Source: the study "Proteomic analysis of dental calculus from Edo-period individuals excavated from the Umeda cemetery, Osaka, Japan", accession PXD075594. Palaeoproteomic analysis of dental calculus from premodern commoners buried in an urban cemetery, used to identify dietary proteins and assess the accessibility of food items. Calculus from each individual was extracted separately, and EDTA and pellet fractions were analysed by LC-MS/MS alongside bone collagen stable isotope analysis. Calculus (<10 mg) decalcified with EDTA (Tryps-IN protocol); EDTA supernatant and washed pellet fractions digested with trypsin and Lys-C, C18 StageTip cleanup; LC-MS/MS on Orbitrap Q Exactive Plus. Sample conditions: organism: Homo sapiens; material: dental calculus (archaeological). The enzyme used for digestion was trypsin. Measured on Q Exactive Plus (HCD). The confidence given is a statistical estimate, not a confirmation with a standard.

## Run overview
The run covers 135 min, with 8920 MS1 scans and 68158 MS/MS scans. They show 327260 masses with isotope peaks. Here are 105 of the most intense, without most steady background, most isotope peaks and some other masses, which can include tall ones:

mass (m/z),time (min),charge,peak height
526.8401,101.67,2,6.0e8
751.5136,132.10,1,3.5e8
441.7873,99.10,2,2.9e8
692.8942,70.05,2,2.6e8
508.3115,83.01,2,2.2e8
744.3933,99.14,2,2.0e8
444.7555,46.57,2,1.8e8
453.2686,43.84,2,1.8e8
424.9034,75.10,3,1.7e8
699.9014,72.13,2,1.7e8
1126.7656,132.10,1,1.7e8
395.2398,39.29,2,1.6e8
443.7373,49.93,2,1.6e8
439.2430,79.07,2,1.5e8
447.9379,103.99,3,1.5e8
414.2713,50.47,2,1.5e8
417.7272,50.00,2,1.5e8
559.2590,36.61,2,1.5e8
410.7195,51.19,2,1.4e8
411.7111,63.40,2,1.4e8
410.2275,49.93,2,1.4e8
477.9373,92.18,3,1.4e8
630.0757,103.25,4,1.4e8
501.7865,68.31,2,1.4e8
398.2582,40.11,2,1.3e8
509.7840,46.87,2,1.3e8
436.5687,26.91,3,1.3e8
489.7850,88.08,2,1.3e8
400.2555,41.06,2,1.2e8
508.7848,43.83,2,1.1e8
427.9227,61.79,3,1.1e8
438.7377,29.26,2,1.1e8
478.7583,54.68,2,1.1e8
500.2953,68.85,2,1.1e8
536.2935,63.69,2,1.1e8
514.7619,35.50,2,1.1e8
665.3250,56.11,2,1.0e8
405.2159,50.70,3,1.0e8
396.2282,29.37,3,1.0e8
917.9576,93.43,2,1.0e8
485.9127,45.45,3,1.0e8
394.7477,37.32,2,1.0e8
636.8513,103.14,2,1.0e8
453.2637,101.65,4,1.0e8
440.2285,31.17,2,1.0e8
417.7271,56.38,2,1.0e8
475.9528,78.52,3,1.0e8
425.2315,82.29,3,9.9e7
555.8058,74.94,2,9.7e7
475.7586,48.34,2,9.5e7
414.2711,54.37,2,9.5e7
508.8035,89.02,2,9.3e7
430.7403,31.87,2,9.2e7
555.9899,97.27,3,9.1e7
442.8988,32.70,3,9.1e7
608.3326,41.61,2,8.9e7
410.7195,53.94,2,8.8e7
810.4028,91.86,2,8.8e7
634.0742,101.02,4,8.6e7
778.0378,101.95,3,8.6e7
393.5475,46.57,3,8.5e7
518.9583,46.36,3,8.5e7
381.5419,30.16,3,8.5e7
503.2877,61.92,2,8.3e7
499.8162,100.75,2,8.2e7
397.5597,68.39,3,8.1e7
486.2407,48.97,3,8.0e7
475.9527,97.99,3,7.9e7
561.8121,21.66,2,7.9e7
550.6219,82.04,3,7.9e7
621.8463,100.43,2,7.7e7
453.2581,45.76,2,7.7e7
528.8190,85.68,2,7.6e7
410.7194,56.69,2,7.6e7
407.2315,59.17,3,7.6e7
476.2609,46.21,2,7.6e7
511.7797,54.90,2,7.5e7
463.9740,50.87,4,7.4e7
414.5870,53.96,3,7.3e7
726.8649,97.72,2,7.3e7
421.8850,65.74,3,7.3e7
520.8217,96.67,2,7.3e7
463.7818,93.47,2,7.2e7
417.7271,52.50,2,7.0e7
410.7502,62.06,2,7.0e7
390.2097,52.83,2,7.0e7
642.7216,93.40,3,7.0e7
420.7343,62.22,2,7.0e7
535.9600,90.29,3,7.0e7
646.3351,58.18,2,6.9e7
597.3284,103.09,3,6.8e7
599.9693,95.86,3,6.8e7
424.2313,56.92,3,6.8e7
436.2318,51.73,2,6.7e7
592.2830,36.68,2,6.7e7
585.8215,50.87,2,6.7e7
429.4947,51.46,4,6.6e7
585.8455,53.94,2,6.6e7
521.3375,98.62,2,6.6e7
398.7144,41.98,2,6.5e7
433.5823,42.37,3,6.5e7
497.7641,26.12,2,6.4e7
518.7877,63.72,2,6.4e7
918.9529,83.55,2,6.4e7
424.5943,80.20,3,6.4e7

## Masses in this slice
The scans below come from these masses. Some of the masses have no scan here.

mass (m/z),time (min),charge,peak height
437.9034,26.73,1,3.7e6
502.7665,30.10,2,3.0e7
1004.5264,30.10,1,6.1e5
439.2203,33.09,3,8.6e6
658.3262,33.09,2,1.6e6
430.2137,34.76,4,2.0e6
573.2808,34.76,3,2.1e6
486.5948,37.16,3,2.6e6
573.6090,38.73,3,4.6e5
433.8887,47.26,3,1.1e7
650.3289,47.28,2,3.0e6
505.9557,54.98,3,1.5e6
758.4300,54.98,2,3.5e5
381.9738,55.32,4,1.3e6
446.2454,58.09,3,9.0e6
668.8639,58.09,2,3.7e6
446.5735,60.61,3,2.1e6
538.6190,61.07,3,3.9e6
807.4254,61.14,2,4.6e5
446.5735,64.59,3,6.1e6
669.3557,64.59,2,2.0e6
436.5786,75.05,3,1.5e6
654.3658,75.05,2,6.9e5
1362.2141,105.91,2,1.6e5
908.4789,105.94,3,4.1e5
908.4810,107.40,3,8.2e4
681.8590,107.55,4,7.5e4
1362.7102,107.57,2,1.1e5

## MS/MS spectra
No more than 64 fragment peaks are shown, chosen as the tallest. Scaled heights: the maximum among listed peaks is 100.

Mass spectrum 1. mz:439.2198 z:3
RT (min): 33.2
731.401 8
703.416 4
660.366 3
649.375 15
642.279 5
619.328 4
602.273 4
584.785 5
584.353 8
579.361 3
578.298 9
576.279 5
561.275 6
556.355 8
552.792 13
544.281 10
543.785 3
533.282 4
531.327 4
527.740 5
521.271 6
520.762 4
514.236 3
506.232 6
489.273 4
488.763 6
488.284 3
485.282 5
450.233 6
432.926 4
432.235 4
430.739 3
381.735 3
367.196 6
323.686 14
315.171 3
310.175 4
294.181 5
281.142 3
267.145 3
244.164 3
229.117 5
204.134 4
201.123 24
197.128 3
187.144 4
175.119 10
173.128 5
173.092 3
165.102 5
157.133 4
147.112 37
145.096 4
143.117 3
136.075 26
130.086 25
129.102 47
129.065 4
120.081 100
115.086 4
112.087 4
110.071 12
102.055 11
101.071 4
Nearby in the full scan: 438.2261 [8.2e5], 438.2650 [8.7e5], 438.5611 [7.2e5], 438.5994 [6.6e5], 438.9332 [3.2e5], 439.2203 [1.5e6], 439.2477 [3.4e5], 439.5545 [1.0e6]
Suggested sequence: FQRELGAM[+15.9949]GYK
Chance of being right: 99%
Next best: nothing close
Fragment assignments: 101.07 [immonium Q] | 102.06 [immonium E] | 112.09 [immonium R-NH3] | 120.08 [immonium F] | 129.07 [int(GA)] | 129.10 [y1-H2O] | 130.09 [y1-NH3] | 136.08 [immonium Y] | 147.11 [y1] | 281.14 [b4²⁺] | 310.18 [y2] | 367.20 [y3] | 432.24 [b3] | 450.23 [y4-CH4SO] | 488.76 [y9-CH4SO²⁺] | 514.24 [y4] | 520.76 [y9²⁺] | 521.27 [y5-CH4SO] | 533.28 [a4] | 552.79 [y10-CH4SO²⁺] | 561.28 [b4] | 584.79 [y10²⁺] | 642.28 [y6]

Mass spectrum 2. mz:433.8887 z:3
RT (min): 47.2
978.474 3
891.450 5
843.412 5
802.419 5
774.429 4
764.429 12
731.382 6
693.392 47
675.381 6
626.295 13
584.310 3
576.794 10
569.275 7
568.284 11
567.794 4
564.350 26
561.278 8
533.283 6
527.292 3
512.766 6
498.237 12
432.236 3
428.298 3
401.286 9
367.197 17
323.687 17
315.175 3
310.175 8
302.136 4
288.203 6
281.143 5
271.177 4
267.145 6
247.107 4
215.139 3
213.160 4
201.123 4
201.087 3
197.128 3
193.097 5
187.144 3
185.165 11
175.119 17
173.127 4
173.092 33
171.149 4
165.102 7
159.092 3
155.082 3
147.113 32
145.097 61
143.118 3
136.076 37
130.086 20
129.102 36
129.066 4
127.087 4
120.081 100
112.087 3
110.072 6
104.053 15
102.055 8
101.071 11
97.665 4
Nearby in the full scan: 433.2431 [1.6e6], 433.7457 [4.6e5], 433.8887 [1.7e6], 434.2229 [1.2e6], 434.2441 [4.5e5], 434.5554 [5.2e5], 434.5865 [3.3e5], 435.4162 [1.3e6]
Compared with scan 1, the neutral mass is about 15.99 Da lighter. Shared peaks include that scan's b3, b4, b4²⁺, y1, y2 and y3. Shifted by that mass, divided by the ion's charge: scan 1's y4 to 498.24, y6 to 626.30, y9²⁺ to 512.77, y10²⁺ to 576.79.
Suggested sequence: FQRELGAMGYK
Chance of being right: 99%
Next best: nothing close
Fragment assignments: 101.07 [immonium Q] | 102.06 [immonium E] | 104.05 [immonium M] | 112.09 [immonium R-NH3] | 120.08 [immonium F] | 129.07 [int(GA)] | 129.10 [y1-H2O] | 130.09 [y1-NH3] | 136.08 [immonium Y] | 147.11 [y1] | 281.14 [b4²⁺] | 310.18 [y2] | 367.20 [y3] | 432.24 [b3] | 498.24 [y4] | 512.77 [y9²⁺] | 527.29 [int(QREL)] | 533.28 [a4] | 561.28 [b4] | 567.79 [y10-H2O²⁺] | 568.28 [y10-NH3²⁺] | 569.28 [y5] | 576.79 [y10²⁺] | 626.30 [y6] | 731.38 [b6] | 774.43 [a7] | 802.42 [b7]

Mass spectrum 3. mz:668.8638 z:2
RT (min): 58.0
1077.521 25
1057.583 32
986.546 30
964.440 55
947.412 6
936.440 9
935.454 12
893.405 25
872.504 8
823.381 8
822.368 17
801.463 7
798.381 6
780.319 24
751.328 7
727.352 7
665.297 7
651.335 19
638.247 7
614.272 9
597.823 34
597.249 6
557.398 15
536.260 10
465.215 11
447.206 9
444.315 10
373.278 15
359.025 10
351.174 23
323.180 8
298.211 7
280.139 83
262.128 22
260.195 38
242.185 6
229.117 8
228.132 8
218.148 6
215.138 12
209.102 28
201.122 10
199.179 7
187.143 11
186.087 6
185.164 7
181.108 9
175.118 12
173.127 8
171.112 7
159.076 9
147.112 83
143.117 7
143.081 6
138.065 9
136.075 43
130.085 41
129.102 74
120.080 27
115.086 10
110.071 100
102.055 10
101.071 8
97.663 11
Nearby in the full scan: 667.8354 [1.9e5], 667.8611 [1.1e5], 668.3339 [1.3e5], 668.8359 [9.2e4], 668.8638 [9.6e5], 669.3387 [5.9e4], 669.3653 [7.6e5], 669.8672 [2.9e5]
Suggested sequence: AAHANAEDLALIK
Chance of being right: 99%
Next best: nothing close
Fragment assignments: 102.06 [immonium E] | 110.07 [immonium H] | 115.09 [a2] | 129.10 [y1-H2O] | 130.09 [y1-NH3] | 143.08 [b2] | 147.11 [y1] | 181.11 [int(AH-CO)] | 186.09 [int(AN)] | 201.12 [int(DL-CO)] | 209.10 [int(AH)] | 229.12 [int(DL)] | 242.19 [y2-H2O] | 260.20 [y2] | 262.13 [b3-H2O] | 280.14 [b3] | 298.21 [int(LAL)] | 323.18 [a4] | 351.17 [b4] | 373.28 [y3] | 444.32 [y4] | 447.21 [b9²⁺] | 465.22 [b5] | 557.40 [y5] | 597.82 [y11²⁺] | 665.30 [b7] | 780.32 [b8] | 801.46 [y7] | 872.50 [y8] | 893.41 [b9] | 947.41 [b10-NH3] | 964.44 [b10] | 986.55 [y9] | 1057.58 [y10] | 1077.52 [b11]

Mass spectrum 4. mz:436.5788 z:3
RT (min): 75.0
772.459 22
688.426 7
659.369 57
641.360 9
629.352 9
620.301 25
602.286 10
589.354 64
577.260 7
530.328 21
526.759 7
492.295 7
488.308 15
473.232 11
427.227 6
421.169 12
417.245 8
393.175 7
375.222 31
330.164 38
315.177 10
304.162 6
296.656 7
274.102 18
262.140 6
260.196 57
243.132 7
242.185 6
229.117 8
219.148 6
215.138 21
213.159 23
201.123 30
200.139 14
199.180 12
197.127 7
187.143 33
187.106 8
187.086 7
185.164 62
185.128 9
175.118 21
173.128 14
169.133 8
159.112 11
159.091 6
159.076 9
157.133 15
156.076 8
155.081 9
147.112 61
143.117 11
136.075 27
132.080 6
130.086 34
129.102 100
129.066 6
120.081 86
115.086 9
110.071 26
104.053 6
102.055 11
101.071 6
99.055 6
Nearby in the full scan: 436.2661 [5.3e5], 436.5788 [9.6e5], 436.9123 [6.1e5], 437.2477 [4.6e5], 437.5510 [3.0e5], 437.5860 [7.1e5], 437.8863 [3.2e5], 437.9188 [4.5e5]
Suggested sequence: AKTGDFVTIDLK
Chance of being right: 99%
Next best: nothing close
Fragment assignments: 120.08 [immonium F] | 129.10 [y1-H2O] | 130.09 [y1-NH3] | 147.11 [y1] | 200.14 [b2] | 242.19 [y2-H2O] | 260.20 [y2] | 274.10 [int(TGD)] | 330.16 [int(TID)] | 375.22 [y3] | 421.17 [int(TGDF)] | 473.23 [b5] | 488.31 [y4] | 589.35 [y5] | 602.29 [b6-H2O] | 620.30 [b6] | 688.43 [y6]

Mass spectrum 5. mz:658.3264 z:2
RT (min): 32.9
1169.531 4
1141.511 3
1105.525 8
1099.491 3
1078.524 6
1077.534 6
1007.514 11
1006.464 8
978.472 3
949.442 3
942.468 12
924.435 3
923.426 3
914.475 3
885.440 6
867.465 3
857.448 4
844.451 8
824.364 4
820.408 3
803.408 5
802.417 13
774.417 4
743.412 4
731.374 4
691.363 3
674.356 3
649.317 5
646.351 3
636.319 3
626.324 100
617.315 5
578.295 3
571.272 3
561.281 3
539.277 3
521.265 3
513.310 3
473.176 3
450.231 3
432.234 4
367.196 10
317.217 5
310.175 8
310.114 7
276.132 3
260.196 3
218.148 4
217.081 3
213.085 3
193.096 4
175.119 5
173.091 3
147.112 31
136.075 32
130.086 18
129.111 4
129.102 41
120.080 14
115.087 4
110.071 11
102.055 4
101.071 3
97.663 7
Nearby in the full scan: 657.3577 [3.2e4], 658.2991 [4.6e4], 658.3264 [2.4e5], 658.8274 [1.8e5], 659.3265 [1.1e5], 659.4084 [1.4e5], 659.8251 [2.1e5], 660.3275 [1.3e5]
The same neutral mass as scan 1, in a different charge state and at about the same time. The peaks in common include that scan's b3, b4, y1, y2 and y3.
Suggested sequence: FQRELGAM[+15.9949]GYK
Chance of being right: 99%
Next best: nothing close
Fragment assignments: 101.07 [immonium Q] | 102.06 [immonium E] | 120.08 [immonium F] | 129.10 [y1-H2O] | 129.11 [immonium R] | 130.09 [y1-NH3] | 136.08 [immonium Y] | 147.11 [y1] | 276.13 [b2] | 310.18 [y2] | 367.20 [y3] | 432.23 [b3] | 450.23 [y4-CH4SO] | 521.27 [y5-CH4SO] | 561.28 [b4] | 626.32 [precursor-CH4SO²⁺] | 649.32 [precursor-H2O²⁺] | 674.36 [b5] | 731.37 [b6] | 774.42 [a7] | 802.42 [b7] | 942.47 [b9-CH4SO] | 949.44 [b8] | 978.47 [a9] | 1006.46 [b9] | 1169.53 [b10]

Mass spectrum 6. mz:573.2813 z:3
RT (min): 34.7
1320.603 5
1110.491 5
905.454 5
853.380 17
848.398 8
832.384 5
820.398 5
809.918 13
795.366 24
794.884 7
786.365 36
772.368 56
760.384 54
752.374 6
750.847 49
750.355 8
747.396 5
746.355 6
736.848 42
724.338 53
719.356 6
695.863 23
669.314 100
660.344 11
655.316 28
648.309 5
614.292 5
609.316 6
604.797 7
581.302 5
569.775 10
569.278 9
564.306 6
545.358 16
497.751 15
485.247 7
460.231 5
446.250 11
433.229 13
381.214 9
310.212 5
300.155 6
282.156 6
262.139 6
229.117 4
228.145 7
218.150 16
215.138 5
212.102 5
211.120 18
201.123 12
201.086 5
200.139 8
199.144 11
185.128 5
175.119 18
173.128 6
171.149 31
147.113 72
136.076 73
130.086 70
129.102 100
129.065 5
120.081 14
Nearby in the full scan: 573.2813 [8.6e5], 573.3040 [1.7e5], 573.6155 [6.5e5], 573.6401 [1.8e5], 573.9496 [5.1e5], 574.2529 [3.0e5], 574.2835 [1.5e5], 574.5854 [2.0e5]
Suggested sequence: ARAFYDEQRAEYAK
Chance of being right: 99%
Next best: nothing close
Fragment assignments: 120.08 [immonium F] | 129.10 [y1-H2O] | 130.09 [y1-NH3] | 136.08 [immonium Y] | 147.11 [y1] | 200.14 [y2-H2O] | 201.09 [int(AE)] | 201.12 [y2-NH3] | 211.12 [b2-NH3] | 218.15 [y2] | 228.15 [b2] | 282.16 [b3-NH3] | 381.21 [y3] | 433.23 [y7²⁺] | 446.25 [b4] | 485.25 [int(EQRA)] | 497.75 [y8²⁺] | 569.28 [b9²⁺] | 569.78 [b9²⁺ M+1] | 604.80 [b10²⁺] | 609.32 [b5] | 669.31 [b11²⁺] | 724.34 [b6] | 736.85 [y12-H2O²⁺] | 750.85 [b12²⁺] | 786.37 [b13²⁺] | 853.38 [b7] | 1320.60 [b11-NH3]

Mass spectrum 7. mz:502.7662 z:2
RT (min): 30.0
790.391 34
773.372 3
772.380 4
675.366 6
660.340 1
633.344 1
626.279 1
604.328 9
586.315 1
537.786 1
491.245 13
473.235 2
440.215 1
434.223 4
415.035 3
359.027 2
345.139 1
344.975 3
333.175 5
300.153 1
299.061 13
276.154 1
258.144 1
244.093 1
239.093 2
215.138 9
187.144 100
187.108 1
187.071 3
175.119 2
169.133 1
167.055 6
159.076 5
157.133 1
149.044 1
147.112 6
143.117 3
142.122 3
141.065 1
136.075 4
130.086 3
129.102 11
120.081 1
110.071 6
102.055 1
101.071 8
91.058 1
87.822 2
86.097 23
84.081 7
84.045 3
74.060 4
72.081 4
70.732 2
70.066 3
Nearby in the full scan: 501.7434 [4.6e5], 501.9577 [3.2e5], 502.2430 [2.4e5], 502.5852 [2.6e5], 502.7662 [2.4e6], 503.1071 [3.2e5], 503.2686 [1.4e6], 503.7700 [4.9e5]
Suggested sequence: TIDAIGTGEK
Chance of being right: 99%
Next best: nothing close
Fragment assignments: 74.06 [a1] | 84.05 [immonium E-H2O] | 84.08 [immonium K-NH3] | 86.10 [immonium L/I] | 102.06 [immonium E] | 129.10 [y1-H2O] | 130.09 [y1-NH3] | 141.07 [int(GT-H2O)] | 147.11 [y1] | 159.08 [int(GT)] | 187.07 [int(DA)] | 187.14 [a2] | 215.14 [b2] | 258.14 [y2-H2O] | 276.15 [y2] | 300.15 [int(IDA)] | 333.18 [y3] | 345.14 [int(GTGE)] | 434.22 [y4] | 473.24 [y5-H2O] | 491.25 [y5] | 586.32 [y6-H2O] | 604.33 [y6] | 675.37 [y7] | 772.38 [y8-H2O] | 773.37 [y8-NH3] | 790.39 [y8]

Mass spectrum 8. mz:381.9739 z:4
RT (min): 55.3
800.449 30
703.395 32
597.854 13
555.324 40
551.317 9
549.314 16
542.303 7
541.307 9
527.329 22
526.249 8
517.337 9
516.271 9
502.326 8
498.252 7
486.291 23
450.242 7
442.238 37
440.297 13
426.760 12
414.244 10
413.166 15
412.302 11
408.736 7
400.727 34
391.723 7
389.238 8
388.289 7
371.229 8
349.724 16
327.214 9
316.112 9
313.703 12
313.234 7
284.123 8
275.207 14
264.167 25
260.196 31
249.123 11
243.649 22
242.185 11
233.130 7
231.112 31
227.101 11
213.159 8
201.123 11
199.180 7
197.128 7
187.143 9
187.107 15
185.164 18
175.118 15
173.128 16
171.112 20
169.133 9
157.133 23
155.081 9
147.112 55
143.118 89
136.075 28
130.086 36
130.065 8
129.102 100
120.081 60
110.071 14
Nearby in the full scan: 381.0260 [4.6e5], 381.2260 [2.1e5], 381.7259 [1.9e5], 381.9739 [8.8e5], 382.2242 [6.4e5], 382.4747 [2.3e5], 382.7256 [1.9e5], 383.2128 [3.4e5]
Suggested sequence: AVDVRAIPGEELKK
Chance of being right: 99%
Next best: nothing close
Fragment assignments: 129.10 [y1-H2O] | 130.09 [y1-NH3] | 143.12 [a2] | 147.11 [y1] | 171.11 [b2] | 275.21 [y2] | 284.12 [int(PGE)] | 316.11 [int(GEE)] | 327.21 [int(VRA)] | 371.23 [int(ELK)] | 388.29 [y3] | 391.72 [y7-H2O²⁺] | 400.73 [y7²⁺] | 413.17 [int(PGEE)] | 440.30 [int(VRAI)] | 442.24 [int(DVRA)] | 517.34 [y4] | 526.25 [int(PGEEL)] | 541.31 [b5] | 703.40 [y6] | 800.45 [y7]

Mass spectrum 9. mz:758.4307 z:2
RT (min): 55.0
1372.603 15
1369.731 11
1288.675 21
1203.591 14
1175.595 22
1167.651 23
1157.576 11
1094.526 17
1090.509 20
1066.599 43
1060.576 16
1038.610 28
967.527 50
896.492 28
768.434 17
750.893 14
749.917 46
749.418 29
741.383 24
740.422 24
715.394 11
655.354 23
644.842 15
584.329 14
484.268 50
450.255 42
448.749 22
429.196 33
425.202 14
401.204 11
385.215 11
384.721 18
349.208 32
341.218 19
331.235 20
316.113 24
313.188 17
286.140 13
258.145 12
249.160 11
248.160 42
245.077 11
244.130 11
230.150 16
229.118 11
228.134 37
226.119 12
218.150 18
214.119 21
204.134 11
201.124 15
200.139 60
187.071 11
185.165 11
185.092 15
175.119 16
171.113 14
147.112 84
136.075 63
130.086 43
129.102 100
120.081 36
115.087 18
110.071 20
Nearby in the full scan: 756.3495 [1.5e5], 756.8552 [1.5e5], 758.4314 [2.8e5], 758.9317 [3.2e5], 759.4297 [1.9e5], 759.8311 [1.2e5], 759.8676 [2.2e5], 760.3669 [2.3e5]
Suggested sequence: RAAIENLQAVTTTK
Chance of being right: 99%
Next best: nothing close
Fragment assignments: 129.10 [y1-H2O] | 130.09 [y1-NH3] | 147.11 [y1] | 171.11 [int(AV)] | 200.14 [int(NL-CO)] | 201.12 [int(VT)] | 228.13 [int(NL)] | 230.15 [y2-H2O] | 248.16 [y2] | 313.19 [int(LQA)] | 349.21 [y3] | 384.72 [b7²⁺] | 448.75 [b8²⁺] | 450.26 [y4] | 484.27 [b9²⁺] | 584.33 [b11²⁺] | 655.35 [b6] | 749.42 [precursor-H2O²⁺] | 749.92 [precursor-NH3²⁺] | 768.43 [b7] | 896.49 [b8] | 967.53 [b9] | 1038.61 [a10] | 1066.60 [b10] | 1167.65 [b11] | 1369.73 [b13]

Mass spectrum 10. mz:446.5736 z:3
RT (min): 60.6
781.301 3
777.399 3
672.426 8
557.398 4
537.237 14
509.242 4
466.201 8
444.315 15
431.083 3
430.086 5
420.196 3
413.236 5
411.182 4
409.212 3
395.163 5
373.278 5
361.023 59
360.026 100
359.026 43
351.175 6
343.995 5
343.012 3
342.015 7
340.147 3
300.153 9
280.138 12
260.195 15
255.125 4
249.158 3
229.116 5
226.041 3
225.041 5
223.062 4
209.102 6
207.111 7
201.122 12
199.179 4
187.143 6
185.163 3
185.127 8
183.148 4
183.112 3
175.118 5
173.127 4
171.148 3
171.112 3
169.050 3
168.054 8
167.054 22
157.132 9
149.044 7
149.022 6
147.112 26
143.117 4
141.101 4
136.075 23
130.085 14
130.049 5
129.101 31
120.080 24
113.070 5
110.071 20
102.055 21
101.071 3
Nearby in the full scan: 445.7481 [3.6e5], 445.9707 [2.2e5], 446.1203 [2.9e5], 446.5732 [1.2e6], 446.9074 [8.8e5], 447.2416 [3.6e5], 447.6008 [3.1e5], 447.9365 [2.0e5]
Against scan 3, the neutral mass is about 0.99 Da heavier. The peaks in common include that scan's b3, b4, y1, y2, y3, y4 and y5. Shifted by that mass: scan 3's b5 to 466.20, b8 to 781.30.
Suggested sequence: AAHAN[+0.9840]AEDLALIK
Chance of being right: 99%
Next best: nothing close
Fragment assignments: 102.06 [immonium E] | 110.07 [immonium H] | 129.10 [y1-H2O] | 130.09 [y1-NH3] | 147.11 [y1] | 187.14 [y3²⁺] | 260.20 [y2] | 280.14 [b3] | 300.15 [int(DLA)] | 351.18 [b4] | 373.28 [y3] | 395.16 [int(AHAN[+0.9840])] | 413.24 [int(DLAL)] | 444.32 [y4] | 466.20 [b5] | 509.24 [a6] | 537.24 [b6] | 557.40 [y5] | 672.43 [y6] | 781.30 [b8]

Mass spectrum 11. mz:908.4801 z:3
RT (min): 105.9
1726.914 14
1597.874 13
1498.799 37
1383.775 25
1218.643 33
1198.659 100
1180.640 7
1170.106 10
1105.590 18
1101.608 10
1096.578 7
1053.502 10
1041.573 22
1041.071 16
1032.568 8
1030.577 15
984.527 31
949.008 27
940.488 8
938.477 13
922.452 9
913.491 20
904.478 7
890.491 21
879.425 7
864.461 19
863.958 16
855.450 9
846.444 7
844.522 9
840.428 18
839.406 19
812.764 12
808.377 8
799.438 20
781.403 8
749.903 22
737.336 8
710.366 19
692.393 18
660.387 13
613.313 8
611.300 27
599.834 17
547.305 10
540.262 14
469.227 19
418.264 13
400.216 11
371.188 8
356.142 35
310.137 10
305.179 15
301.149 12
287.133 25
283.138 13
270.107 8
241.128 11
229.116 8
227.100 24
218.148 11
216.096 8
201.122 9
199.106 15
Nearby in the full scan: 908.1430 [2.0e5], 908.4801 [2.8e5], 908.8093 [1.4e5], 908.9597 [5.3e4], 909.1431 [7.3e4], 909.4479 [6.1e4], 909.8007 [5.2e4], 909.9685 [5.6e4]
Suggested sequence: ANTPEELAAVEVDGKPAGEAILELSAK at M+1
Chance of being right: 99%
Next best: nothing close
Fragment assignments: 199.11 [int(TP)] | 201.12 [y2-NH3] | 216.10 [int(NT)] | 218.15 [y2] | 227.10 [int(PE)] | 229.12 [int(VE)] | 270.11 [b3-NH3] | 287.13 [b3] | 301.15 [int(DGK)] | 305.18 [y3] | 356.14 [int(PEE)] | 371.19 [int(AAVE)] | 400.22 [int(VDGK)] | 418.26 [y4] | 469.23 [int(PEEL)] | 540.26 [int(PEELA)] | 547.31 [y5] | 599.83 [y12²⁺] | 611.30 [int(PEELAA)] | 660.39 [y6] | 692.39 [y14²⁺] | 737.34 [b7-H2O] | 749.90 [y15²⁺] | 799.44 [y16²⁺] | 808.38 [b8-H2O] | 812.76 [y24³⁺] | 846.44 [y25³⁺] | 855.45 [y17-NH3²⁺] | 863.96 [y17²⁺] | 864.46 [y17²⁺ M+1] | 904.48 [y18-H2O²⁺] | 913.49 [y18²⁺] | 949.01 [y19²⁺] | 984.53 [y20²⁺] | 1030.58 [y10] | 1041.07 [y21²⁺] | 1041.57 [y21²⁺ M+1] | 1096.58 [y22-H2O²⁺] | 1101.61 [y11] | 1105.59 [y22²⁺] | 1170.11 [y23²⁺] | 1180.64 [y12-H2O] | 1198.66 [y12] | 1218.64 [y24²⁺] | 1383.78 [y14] | 1498.80 [y15] | 1597.87 [y16] | 1726.91 [y17]

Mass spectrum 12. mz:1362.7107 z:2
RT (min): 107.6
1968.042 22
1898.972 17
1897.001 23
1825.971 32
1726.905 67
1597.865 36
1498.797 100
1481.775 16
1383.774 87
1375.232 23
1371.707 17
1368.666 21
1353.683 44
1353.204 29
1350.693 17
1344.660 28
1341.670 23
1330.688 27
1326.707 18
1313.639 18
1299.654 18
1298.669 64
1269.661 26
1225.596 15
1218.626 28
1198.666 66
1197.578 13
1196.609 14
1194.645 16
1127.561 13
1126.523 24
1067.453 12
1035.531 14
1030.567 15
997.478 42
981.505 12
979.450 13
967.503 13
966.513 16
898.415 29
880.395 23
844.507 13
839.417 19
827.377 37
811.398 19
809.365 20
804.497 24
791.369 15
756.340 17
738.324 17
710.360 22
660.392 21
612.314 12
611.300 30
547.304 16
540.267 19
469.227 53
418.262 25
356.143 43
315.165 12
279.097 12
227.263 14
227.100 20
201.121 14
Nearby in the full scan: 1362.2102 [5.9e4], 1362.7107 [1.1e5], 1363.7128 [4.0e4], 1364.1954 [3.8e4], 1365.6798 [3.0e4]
Suggested sequence: AN[+0.9840]TPEELAAVEVDGKPAGEAILELSAK at M+1
Chance of being right: 90%
Next best: nothing close
Fragment assignments: 201.12 [y2-NH3] | 227.10 [int(PE)] | 356.14 [int(PEE)] | 418.26 [y4] | 469.23 [int(PEEL)] | 547.30 [y5] | 611.30 [int(PEELAA)] | 660.39 [y6] | 738.32 [b7-H2O] | 756.34 [b7] | 809.37 [b8-H2O] | 827.38 [b8] | 844.51 [y8] | 880.40 [b9-H2O] | 898.42 [b9] | 979.45 [b10-H2O] | 997.48 [b10] | 1030.57 [y10] | 1126.52 [b11] | 1198.67 [y12] | 1218.63 [y24²⁺] | 1225.60 [b12] | 1353.20 [precursor-H2O²⁺] | 1353.68 [precursor-NH3²⁺] | 1383.77 [y14] | 1481.78 [y15-NH3] | 1498.80 [y15] | 1597.87 [y16] | 1726.91 [y17] | 1825.97 [y18] | 1897.00 [y19] | 1968.04 [y20]

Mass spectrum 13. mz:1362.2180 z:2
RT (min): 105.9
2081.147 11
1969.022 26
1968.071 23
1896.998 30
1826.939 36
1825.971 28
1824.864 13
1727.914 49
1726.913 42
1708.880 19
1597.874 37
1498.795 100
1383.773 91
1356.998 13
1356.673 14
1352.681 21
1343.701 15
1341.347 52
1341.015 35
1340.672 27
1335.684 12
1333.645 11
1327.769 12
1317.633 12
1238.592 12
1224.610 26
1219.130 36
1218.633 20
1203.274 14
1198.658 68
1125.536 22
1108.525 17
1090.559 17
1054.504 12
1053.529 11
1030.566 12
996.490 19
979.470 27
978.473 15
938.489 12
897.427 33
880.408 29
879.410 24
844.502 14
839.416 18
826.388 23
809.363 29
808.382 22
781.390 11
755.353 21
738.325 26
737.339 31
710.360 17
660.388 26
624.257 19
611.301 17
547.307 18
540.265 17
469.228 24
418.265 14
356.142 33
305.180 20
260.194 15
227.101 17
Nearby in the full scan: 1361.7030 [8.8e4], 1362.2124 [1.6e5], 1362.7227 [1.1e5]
Suggested sequence: ANTPEELAAVEVDGKPAGEAILELSAK at M+1
Chance of being right: 99%
Next best: nothing close
Fragment assignments: 227.10 [int(PE)] | 305.18 [y3] | 356.14 [int(PEE)] | 418.27 [y4] | 469.23 [int(PEEL)] | 540.27 [int(PEELA)] | 547.31 [y5] | 611.30 [int(PEELAA)] | 624.26 [b6-H2O] | 660.39 [y6] | 737.34 [b7-H2O] | 738.33 [b7-NH3] | 755.35 [b7] | 808.38 [b8-H2O] | 809.36 [b8-NH3] | 826.39 [b8] | 844.50 [y8] | 879.41 [b9-H2O] | 880.41 [b9-NH3] | 897.43 [b9] | 978.47 [b10-H2O] | 979.47 [b10-NH3] | 996.49 [b10] | 1030.57 [y10] | 1108.53 [b11-NH3] | 1125.54 [b11] | 1198.66 [y12] | 1218.63 [y24²⁺] | 1219.13 [y24²⁺ M+1] | 1224.61 [b12] | 1352.68 [precursor-H2O²⁺] | 1383.77 [y14] | 1498.80 [y15] | 1597.87 [y16] | 1708.88 [y17-H2O] | 1726.91 [y17] | 1727.91 [y17 M+1] | 1825.97 [y18] | 1897.00 [y19] | 1968.07 [y20] | 2081.15 [y21]

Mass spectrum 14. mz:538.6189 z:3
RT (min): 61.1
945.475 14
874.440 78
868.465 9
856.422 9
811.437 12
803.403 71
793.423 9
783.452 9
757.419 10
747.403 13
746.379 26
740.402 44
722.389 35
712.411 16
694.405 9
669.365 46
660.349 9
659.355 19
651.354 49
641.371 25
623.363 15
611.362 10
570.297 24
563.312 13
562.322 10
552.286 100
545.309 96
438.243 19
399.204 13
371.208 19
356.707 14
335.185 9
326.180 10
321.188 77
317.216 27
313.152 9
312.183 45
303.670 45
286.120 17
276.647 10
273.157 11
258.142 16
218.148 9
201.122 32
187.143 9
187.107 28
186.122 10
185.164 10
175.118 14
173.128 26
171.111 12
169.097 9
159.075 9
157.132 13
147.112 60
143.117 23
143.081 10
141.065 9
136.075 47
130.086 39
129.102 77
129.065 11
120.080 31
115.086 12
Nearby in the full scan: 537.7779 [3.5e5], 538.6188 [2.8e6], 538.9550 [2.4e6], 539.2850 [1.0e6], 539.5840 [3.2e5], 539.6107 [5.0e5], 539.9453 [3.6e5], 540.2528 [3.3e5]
Suggested sequence: EGLRNVAAGSNPMGIK
Chance of being right: 99%
Next best: nothing close
Fragment assignments: 115.09 [int(AA-CO)] | 129.07 [int(AG)] | 129.10 [y1-H2O] | 130.09 [y1-NH3] | 143.08 [int(AA)] | 143.12 [int(GL-CO)] | 147.11 [y1] | 159.08 [a2] | 171.11 [int(GL)] | 273.16 [y5²⁺] | 276.65 [b5-H2O²⁺] | 286.12 [int(PMG)] | 317.22 [y3] | 326.18 [b6-H2O²⁺] | 335.19 [b6²⁺] | 399.20 [int(PMGI)] | 438.24 [b4-H2O] | 545.31 [y5] | 552.29 [b5-H2O] | 570.30 [b5] | 641.37 [a6] | 651.35 [b6-H2O] | 659.36 [y6] | 669.37 [b6] | 712.41 [a7] | 722.39 [b7-H2O] | 740.40 [b7] | 746.38 [y7] | 793.42 [b8-H2O] | 803.40 [y8] | 811.44 [b8] | 856.42 [y9-H2O] | 868.47 [b9] | 874.44 [y9] | 945.48 [y10]

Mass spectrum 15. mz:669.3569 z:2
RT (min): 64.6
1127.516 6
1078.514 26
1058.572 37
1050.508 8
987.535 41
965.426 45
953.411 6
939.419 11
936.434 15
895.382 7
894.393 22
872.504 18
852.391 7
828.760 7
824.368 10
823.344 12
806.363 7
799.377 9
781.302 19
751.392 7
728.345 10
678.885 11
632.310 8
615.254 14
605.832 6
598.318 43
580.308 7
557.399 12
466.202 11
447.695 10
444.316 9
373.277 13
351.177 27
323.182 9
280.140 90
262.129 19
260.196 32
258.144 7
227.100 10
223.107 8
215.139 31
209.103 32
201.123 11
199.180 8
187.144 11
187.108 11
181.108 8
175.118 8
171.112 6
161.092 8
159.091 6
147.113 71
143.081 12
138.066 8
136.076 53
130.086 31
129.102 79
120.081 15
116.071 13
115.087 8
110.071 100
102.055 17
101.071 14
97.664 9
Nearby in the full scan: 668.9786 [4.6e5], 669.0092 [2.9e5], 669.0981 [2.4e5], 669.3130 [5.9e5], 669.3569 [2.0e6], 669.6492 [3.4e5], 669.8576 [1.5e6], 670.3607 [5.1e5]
The same neutral mass as scan 10, at another charge, but 4 min later. Shared peaks include scan 10's b4, b5, b8, y1, y2, y3, y4 and y5.
Suggested sequence: AAHAN[+0.9840]AEDLALIK
Chance of being right: 99%
Next best: nothing close
Fragment assignments: 102.06 [immonium E] | 110.07 [immonium H] | 115.09 [a2] | 129.10 [y1-H2O] | 130.09 [y1-NH3] | 143.08 [b2] | 147.11 [y1] | 181.11 [int(AH-CO)] | 209.10 [int(AH)] | 260.20 [y2] | 262.13 [b3-H2O] | 280.14 [b3] | 323.18 [a4] | 351.18 [b4] | 373.28 [y3] | 444.32 [y4] | 447.70 [b9²⁺] | 466.20 [b5] | 557.40 [y5] | 598.32 [y11²⁺] | 781.30 [b8] | 872.50 [y8] | 894.39 [b9] | 965.43 [b10] | 987.54 [y9] | 1058.57 [y10] | 1078.51 [b11]

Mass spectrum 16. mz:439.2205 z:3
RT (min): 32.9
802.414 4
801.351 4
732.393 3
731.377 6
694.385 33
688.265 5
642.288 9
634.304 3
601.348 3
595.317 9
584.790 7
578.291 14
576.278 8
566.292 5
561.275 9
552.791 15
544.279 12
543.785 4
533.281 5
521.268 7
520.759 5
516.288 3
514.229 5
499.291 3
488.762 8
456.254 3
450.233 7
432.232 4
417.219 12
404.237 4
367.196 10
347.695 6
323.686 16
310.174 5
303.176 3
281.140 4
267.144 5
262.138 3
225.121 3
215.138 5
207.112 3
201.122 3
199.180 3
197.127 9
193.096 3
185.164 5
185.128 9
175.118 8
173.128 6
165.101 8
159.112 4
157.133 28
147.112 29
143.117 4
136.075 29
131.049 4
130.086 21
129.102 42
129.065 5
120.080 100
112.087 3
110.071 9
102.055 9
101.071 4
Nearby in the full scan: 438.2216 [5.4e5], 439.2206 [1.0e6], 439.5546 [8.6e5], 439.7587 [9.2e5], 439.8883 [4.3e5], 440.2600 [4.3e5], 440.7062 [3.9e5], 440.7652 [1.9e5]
The same neutral mass as scan 5, at another charge and at about the same time. Recurring here: that scan's b3, b4, b6, b7, y1, y2 and y3.
Suggested sequence: FQRELGAM[+15.9949]GYK
Chance of being right: 99%
Next best: nothing close
Fragment assignments: 101.07 [immonium Q] | 102.06 [immonium E] | 112.09 [immonium R-NH3] | 120.08 [immonium F] | 129.07 [int(GA)] | 129.10 [y1-H2O] | 130.09 [y1-NH3] | 136.08 [immonium Y] | 147.11 [y1] | 281.14 [b4²⁺] | 310.17 [y2] | 367.20 [y3] | 404.24 [a3] | 432.23 [b3] | 450.23 [y4-CH4SO] | 456.25 [int(RELG)] | 488.76 [y9-CH4SO²⁺] | 514.23 [y4] | 520.76 [y9²⁺] | 521.27 [y5-CH4SO] | 533.28 [a4] | 552.79 [y10-CH4SO²⁺] | 561.28 [b4] | 576.28 [y10-NH3²⁺] | 578.29 [y6-CH4SO] | 584.79 [y10²⁺] | 642.29 [y6] | 731.38 [b6] | 802.41 [b7]

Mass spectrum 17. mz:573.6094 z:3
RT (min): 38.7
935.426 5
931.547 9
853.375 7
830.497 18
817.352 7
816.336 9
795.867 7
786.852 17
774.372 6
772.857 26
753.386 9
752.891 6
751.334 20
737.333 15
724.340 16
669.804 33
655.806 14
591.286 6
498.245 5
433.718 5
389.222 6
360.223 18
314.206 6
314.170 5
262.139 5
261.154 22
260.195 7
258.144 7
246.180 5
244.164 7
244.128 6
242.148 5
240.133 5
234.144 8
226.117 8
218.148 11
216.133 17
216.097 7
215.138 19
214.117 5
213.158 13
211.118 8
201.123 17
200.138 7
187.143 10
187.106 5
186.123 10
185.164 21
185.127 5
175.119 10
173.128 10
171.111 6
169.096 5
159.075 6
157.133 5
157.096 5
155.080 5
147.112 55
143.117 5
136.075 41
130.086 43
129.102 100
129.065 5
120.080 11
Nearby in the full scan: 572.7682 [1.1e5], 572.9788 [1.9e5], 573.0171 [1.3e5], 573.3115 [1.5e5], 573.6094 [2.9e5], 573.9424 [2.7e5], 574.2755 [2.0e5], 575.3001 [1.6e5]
Compared with scan 6, the neutral mass is about 0.98 Da heavier. Shared peaks include scan 6's b6, b7, y1 and y2. Moved by the same mass, divided by the ion's charge: that scan's b11²⁺ to 669.80, b12²⁺ to 751.33, b13²⁺ to 786.85, y7²⁺ to 433.72, y8²⁺ to 498.25.
Suggested sequence: ARAFYDEQ[+0.9840]RAEYAK
Chance of being right: 80%
Next best: something unlisted (prob. 20%)
Fragment assignments: 120.08 [immonium F] | 129.10 [y1-H2O] | 130.09 [y1-NH3] | 136.08 [immonium Y] | 147.11 [y1] | 200.14 [y2-H2O] | 201.12 [y2-NH3] | 211.12 [b2-NH3] | 218.15 [y2] | 433.72 [y7²⁺] | 498.25 [y8²⁺] | 669.80 [b11²⁺] | 724.34 [b6] | 737.33 [y12-H2O²⁺] | 751.33 [b12²⁺] | 786.85 [b13²⁺] | 853.38 [b7]

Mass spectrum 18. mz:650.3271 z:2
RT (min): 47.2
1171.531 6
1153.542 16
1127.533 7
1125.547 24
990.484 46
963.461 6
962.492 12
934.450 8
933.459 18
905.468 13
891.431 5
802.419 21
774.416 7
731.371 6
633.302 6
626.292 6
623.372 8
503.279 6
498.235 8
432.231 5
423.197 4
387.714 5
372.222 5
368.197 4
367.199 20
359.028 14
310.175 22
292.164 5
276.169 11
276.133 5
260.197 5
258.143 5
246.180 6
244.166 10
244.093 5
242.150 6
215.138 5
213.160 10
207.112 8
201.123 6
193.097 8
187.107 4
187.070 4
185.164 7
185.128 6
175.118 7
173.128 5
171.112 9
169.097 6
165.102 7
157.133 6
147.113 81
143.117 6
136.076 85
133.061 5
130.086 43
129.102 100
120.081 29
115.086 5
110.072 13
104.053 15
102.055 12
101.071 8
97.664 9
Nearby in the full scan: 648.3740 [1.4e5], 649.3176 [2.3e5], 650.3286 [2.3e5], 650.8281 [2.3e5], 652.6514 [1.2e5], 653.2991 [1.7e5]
Same neutral mass as scan 2, at another charge and at about the same time. Recurring here: scan 2's b3, b6, b7, y1, y2, y3, y4 and y6.
Suggested sequence: FQRELGAMGYK
Chance of being right: 99%
Next best: nothing close
Fragment assignments: 101.07 [immonium Q] | 102.06 [immonium E] | 104.05 [immonium M] | 120.08 [immonium F] | 129.10 [y1-H2O] | 130.09 [y1-NH3] | 136.08 [immonium Y] | 143.12 [int(LG-CO)] | 147.11 [y1] | 171.11 [int(LG)] | 242.15 [int(LGA)] | 276.13 [b2] | 292.16 [y2-H2O] | 310.18 [y2] | 367.20 [y3] | 432.23 [b3] | 498.24 [y4] | 626.29 [y6] | 731.37 [b6] | 802.42 [b7] | 905.47 [a8] | 933.46 [b8] | 990.48 [b9] | 1125.55 [a10] | 1153.54 [b10]

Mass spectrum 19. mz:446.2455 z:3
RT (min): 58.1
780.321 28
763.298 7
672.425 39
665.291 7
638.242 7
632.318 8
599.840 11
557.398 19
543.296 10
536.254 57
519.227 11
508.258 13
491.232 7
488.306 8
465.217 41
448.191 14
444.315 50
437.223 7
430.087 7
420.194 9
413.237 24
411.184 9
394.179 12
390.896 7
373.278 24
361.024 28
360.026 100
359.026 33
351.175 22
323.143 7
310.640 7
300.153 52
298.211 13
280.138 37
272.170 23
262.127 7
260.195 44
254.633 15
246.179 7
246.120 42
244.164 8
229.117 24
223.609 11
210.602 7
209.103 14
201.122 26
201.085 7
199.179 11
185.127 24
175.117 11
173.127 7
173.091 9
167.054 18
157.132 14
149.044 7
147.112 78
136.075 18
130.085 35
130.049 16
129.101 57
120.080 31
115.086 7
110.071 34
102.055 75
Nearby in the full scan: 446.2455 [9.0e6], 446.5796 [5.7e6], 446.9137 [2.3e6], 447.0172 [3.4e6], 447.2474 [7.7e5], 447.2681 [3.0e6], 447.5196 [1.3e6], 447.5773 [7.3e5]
The same neutral mass as scan 3, in a different charge state and at about the same time. The peaks in common include that scan's b5, b7, b8, y1, y2, y3, y4 and y5.
Suggested sequence: AAHANAEDLALIK
Chance of being right: 99%
Next best: nothing close
Fragment assignments: 102.06 [immonium E] | 110.07 [immonium H] | 115.09 [a2] | 129.10 [y1-H2O] | 130.09 [y1-NH3] | 147.11 [y1] | 260.20 [y2] | 262.13 [b3-H2O] | 280.14 [b3] | 298.21 [int(LAL)] | 300.15 [int(DLA)] | 323.14 [int(HAN)] | 351.18 [b4] | 373.28 [y3] | 394.18 [int(AHAN)] | 413.24 [int(DLAL)] | 437.22 [a5] | 444.32 [y4] | 448.19 [b5-NH3] | 465.22 [b5] | 508.26 [a6] | 519.23 [b6-NH3] | 536.25 [b6] | 557.40 [y5] | 665.29 [b7] | 672.43 [y6] | 763.30 [b8-NH3] | 780.32 [b8]

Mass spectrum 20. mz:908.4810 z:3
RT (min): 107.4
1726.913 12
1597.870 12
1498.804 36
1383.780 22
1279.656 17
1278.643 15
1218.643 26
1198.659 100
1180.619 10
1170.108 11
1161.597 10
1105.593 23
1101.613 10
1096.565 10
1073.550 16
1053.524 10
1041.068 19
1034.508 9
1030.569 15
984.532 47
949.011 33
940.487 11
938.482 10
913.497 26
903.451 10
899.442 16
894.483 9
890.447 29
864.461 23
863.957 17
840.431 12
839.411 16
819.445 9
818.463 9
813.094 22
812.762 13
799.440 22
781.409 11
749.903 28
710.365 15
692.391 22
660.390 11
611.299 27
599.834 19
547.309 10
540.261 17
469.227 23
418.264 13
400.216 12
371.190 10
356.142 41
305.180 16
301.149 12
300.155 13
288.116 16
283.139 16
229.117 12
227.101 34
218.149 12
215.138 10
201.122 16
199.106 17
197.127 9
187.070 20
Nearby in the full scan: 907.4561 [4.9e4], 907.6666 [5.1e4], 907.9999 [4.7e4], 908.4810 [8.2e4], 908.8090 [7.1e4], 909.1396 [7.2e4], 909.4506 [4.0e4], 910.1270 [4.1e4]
Suggested sequence: AN[+0.9840]TPEELAAVEVDGKPAGEAILELSAK
Chance of being right: 70%
Next best: ANTPEELAAVEVDGKPAGEAILELSAK at M+1 (prob. 20%)
Either deamidation, or the instrument picked a heavier isotope.
Fragment assignments (first sequence): 187.07 [b2] | 199.11 [int(TP)] | 201.12 [y2-NH3] | 218.15 [y2] | 227.10 [int(PE)] | 229.12 [int(VE)] | 288.12 [b3] | 300.16 [int(AVE)] | 301.15 [int(DGK)] | 305.18 [y3] | 356.14 [int(PEE)] | 371.19 [int(AAVE)] | 400.22 [int(VDGK)] | 418.26 [y4] | 469.23 [int(PEEL)] | 540.26 [int(PEELA)] | 547.31 [y5] | 599.83 [y12²⁺] | 611.30 [int(PEELAA)] | 660.39 [y6] | 692.39 [y14²⁺] | 749.90 [y15²⁺] | 799.44 [y16²⁺] | 812.76 [y24³⁺] | 813.09 [y24³⁺ M+1] | 863.96 [y17²⁺] | 864.46 [y17²⁺ M+1] | 913.50 [y18²⁺] | 949.01 [y19²⁺] | 984.53 [y20²⁺] | 1030.57 [y10] | 1041.07 [y21²⁺] | 1101.61 [y11] | 1105.59 [y22²⁺] | 1161.60 [y23-NH3²⁺] | 1170.11 [y23²⁺] | 1198.66 [y12] | 1218.64 [y24²⁺] | 1383.78 [y14] | 1498.80 [y15] | 1597.87 [y16] | 1726.91 [y17]

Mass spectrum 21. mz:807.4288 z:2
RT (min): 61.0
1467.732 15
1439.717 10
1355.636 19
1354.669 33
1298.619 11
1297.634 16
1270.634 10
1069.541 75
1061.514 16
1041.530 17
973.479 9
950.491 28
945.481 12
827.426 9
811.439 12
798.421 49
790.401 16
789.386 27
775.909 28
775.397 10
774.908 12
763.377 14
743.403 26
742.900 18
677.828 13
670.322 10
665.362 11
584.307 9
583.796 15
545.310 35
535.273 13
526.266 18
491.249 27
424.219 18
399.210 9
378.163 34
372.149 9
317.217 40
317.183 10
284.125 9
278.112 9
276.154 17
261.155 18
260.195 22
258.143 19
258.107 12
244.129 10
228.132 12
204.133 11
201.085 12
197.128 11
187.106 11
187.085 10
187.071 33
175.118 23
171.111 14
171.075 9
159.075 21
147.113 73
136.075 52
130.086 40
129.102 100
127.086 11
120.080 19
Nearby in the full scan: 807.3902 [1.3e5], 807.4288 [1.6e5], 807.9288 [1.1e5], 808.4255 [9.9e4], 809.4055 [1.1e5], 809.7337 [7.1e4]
Same neutral mass as scan 14, at another charge and at about the same time. Shared peaks include scan 14's b8, y1, y3, y5 and y10.
Suggested sequence: EGLRNVAAGSNPMGIK
Chance of being right: 98%
Next best: nothing close
Fragment assignments: 129.10 [y1-H2O] | 130.09 [y1-NH3] | 147.11 [y1] | 159.08 [a2] | 171.11 [int(GL)] | 187.07 [b2] | 260.20 [y2] | 317.22 [y3] | 526.27 [b11-H2O²⁺] | 535.27 [b11²⁺] | 545.31 [y5] | 583.80 [b12²⁺] | 677.83 [b14²⁺] | 742.90 [y15²⁺] | 743.40 [y15²⁺ M+1] | 798.42 [precursor-H2O²⁺] | 811.44 [b8] | 945.48 [y10] | 1069.54 [b11] | 1297.63 [b13] | 1354.67 [b14] | 1467.73 [b15]

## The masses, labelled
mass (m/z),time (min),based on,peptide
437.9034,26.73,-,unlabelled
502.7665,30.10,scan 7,TIDAIGTGEK
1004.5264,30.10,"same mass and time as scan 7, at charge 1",TIDAIGTGEK
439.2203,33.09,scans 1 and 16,FQRELGAM[+15.9949]GYK
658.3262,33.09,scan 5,FQRELGAM[+15.9949]GYK
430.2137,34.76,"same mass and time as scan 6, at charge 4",ARAFYDEQRAEYAK
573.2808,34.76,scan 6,ARAFYDEQRAEYAK
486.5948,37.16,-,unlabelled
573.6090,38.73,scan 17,ARAFYDEQ[+0.9840]RAEYAK (uncertain)
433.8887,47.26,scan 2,FQRELGAMGYK
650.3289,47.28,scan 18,FQRELGAMGYK
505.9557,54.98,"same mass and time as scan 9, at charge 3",RAAIENLQAVTTTK
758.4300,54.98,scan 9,RAAIENLQAVTTTK
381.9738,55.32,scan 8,AVDVRAIPGEELKK
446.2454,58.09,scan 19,AAHANAEDLALIK
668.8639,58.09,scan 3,AAHANAEDLALIK
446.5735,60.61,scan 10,AAHAN[+0.9840]AEDLALIK
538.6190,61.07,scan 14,EGLRNVAAGSNPMGIK
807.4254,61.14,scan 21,EGLRNVAAGSNPMGIK
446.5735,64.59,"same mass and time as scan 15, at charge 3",AAHAN[+0.9840]AEDLALIK
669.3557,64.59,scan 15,AAHAN[+0.9840]AEDLALIK
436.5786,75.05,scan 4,AKTGDFVTIDLK
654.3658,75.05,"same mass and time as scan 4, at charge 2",AKTGDFVTIDLK
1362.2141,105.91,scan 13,ANTPEELAAVEVDGKPAGEAILELSAK at M+1
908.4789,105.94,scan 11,ANTPEELAAVEVDGKPAGEAILELSAK at M+1
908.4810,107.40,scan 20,AN[+0.9840]TPEELAAVEVDGKPAGEAILELSAK (uncertain)
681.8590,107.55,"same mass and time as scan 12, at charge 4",AN[+0.9840]TPEELAAVEVDGKPAGEAILELSAK at M+1
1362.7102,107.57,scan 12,AN[+0.9840]TPEELAAVEVDGKPAGEAILELSAK at M+1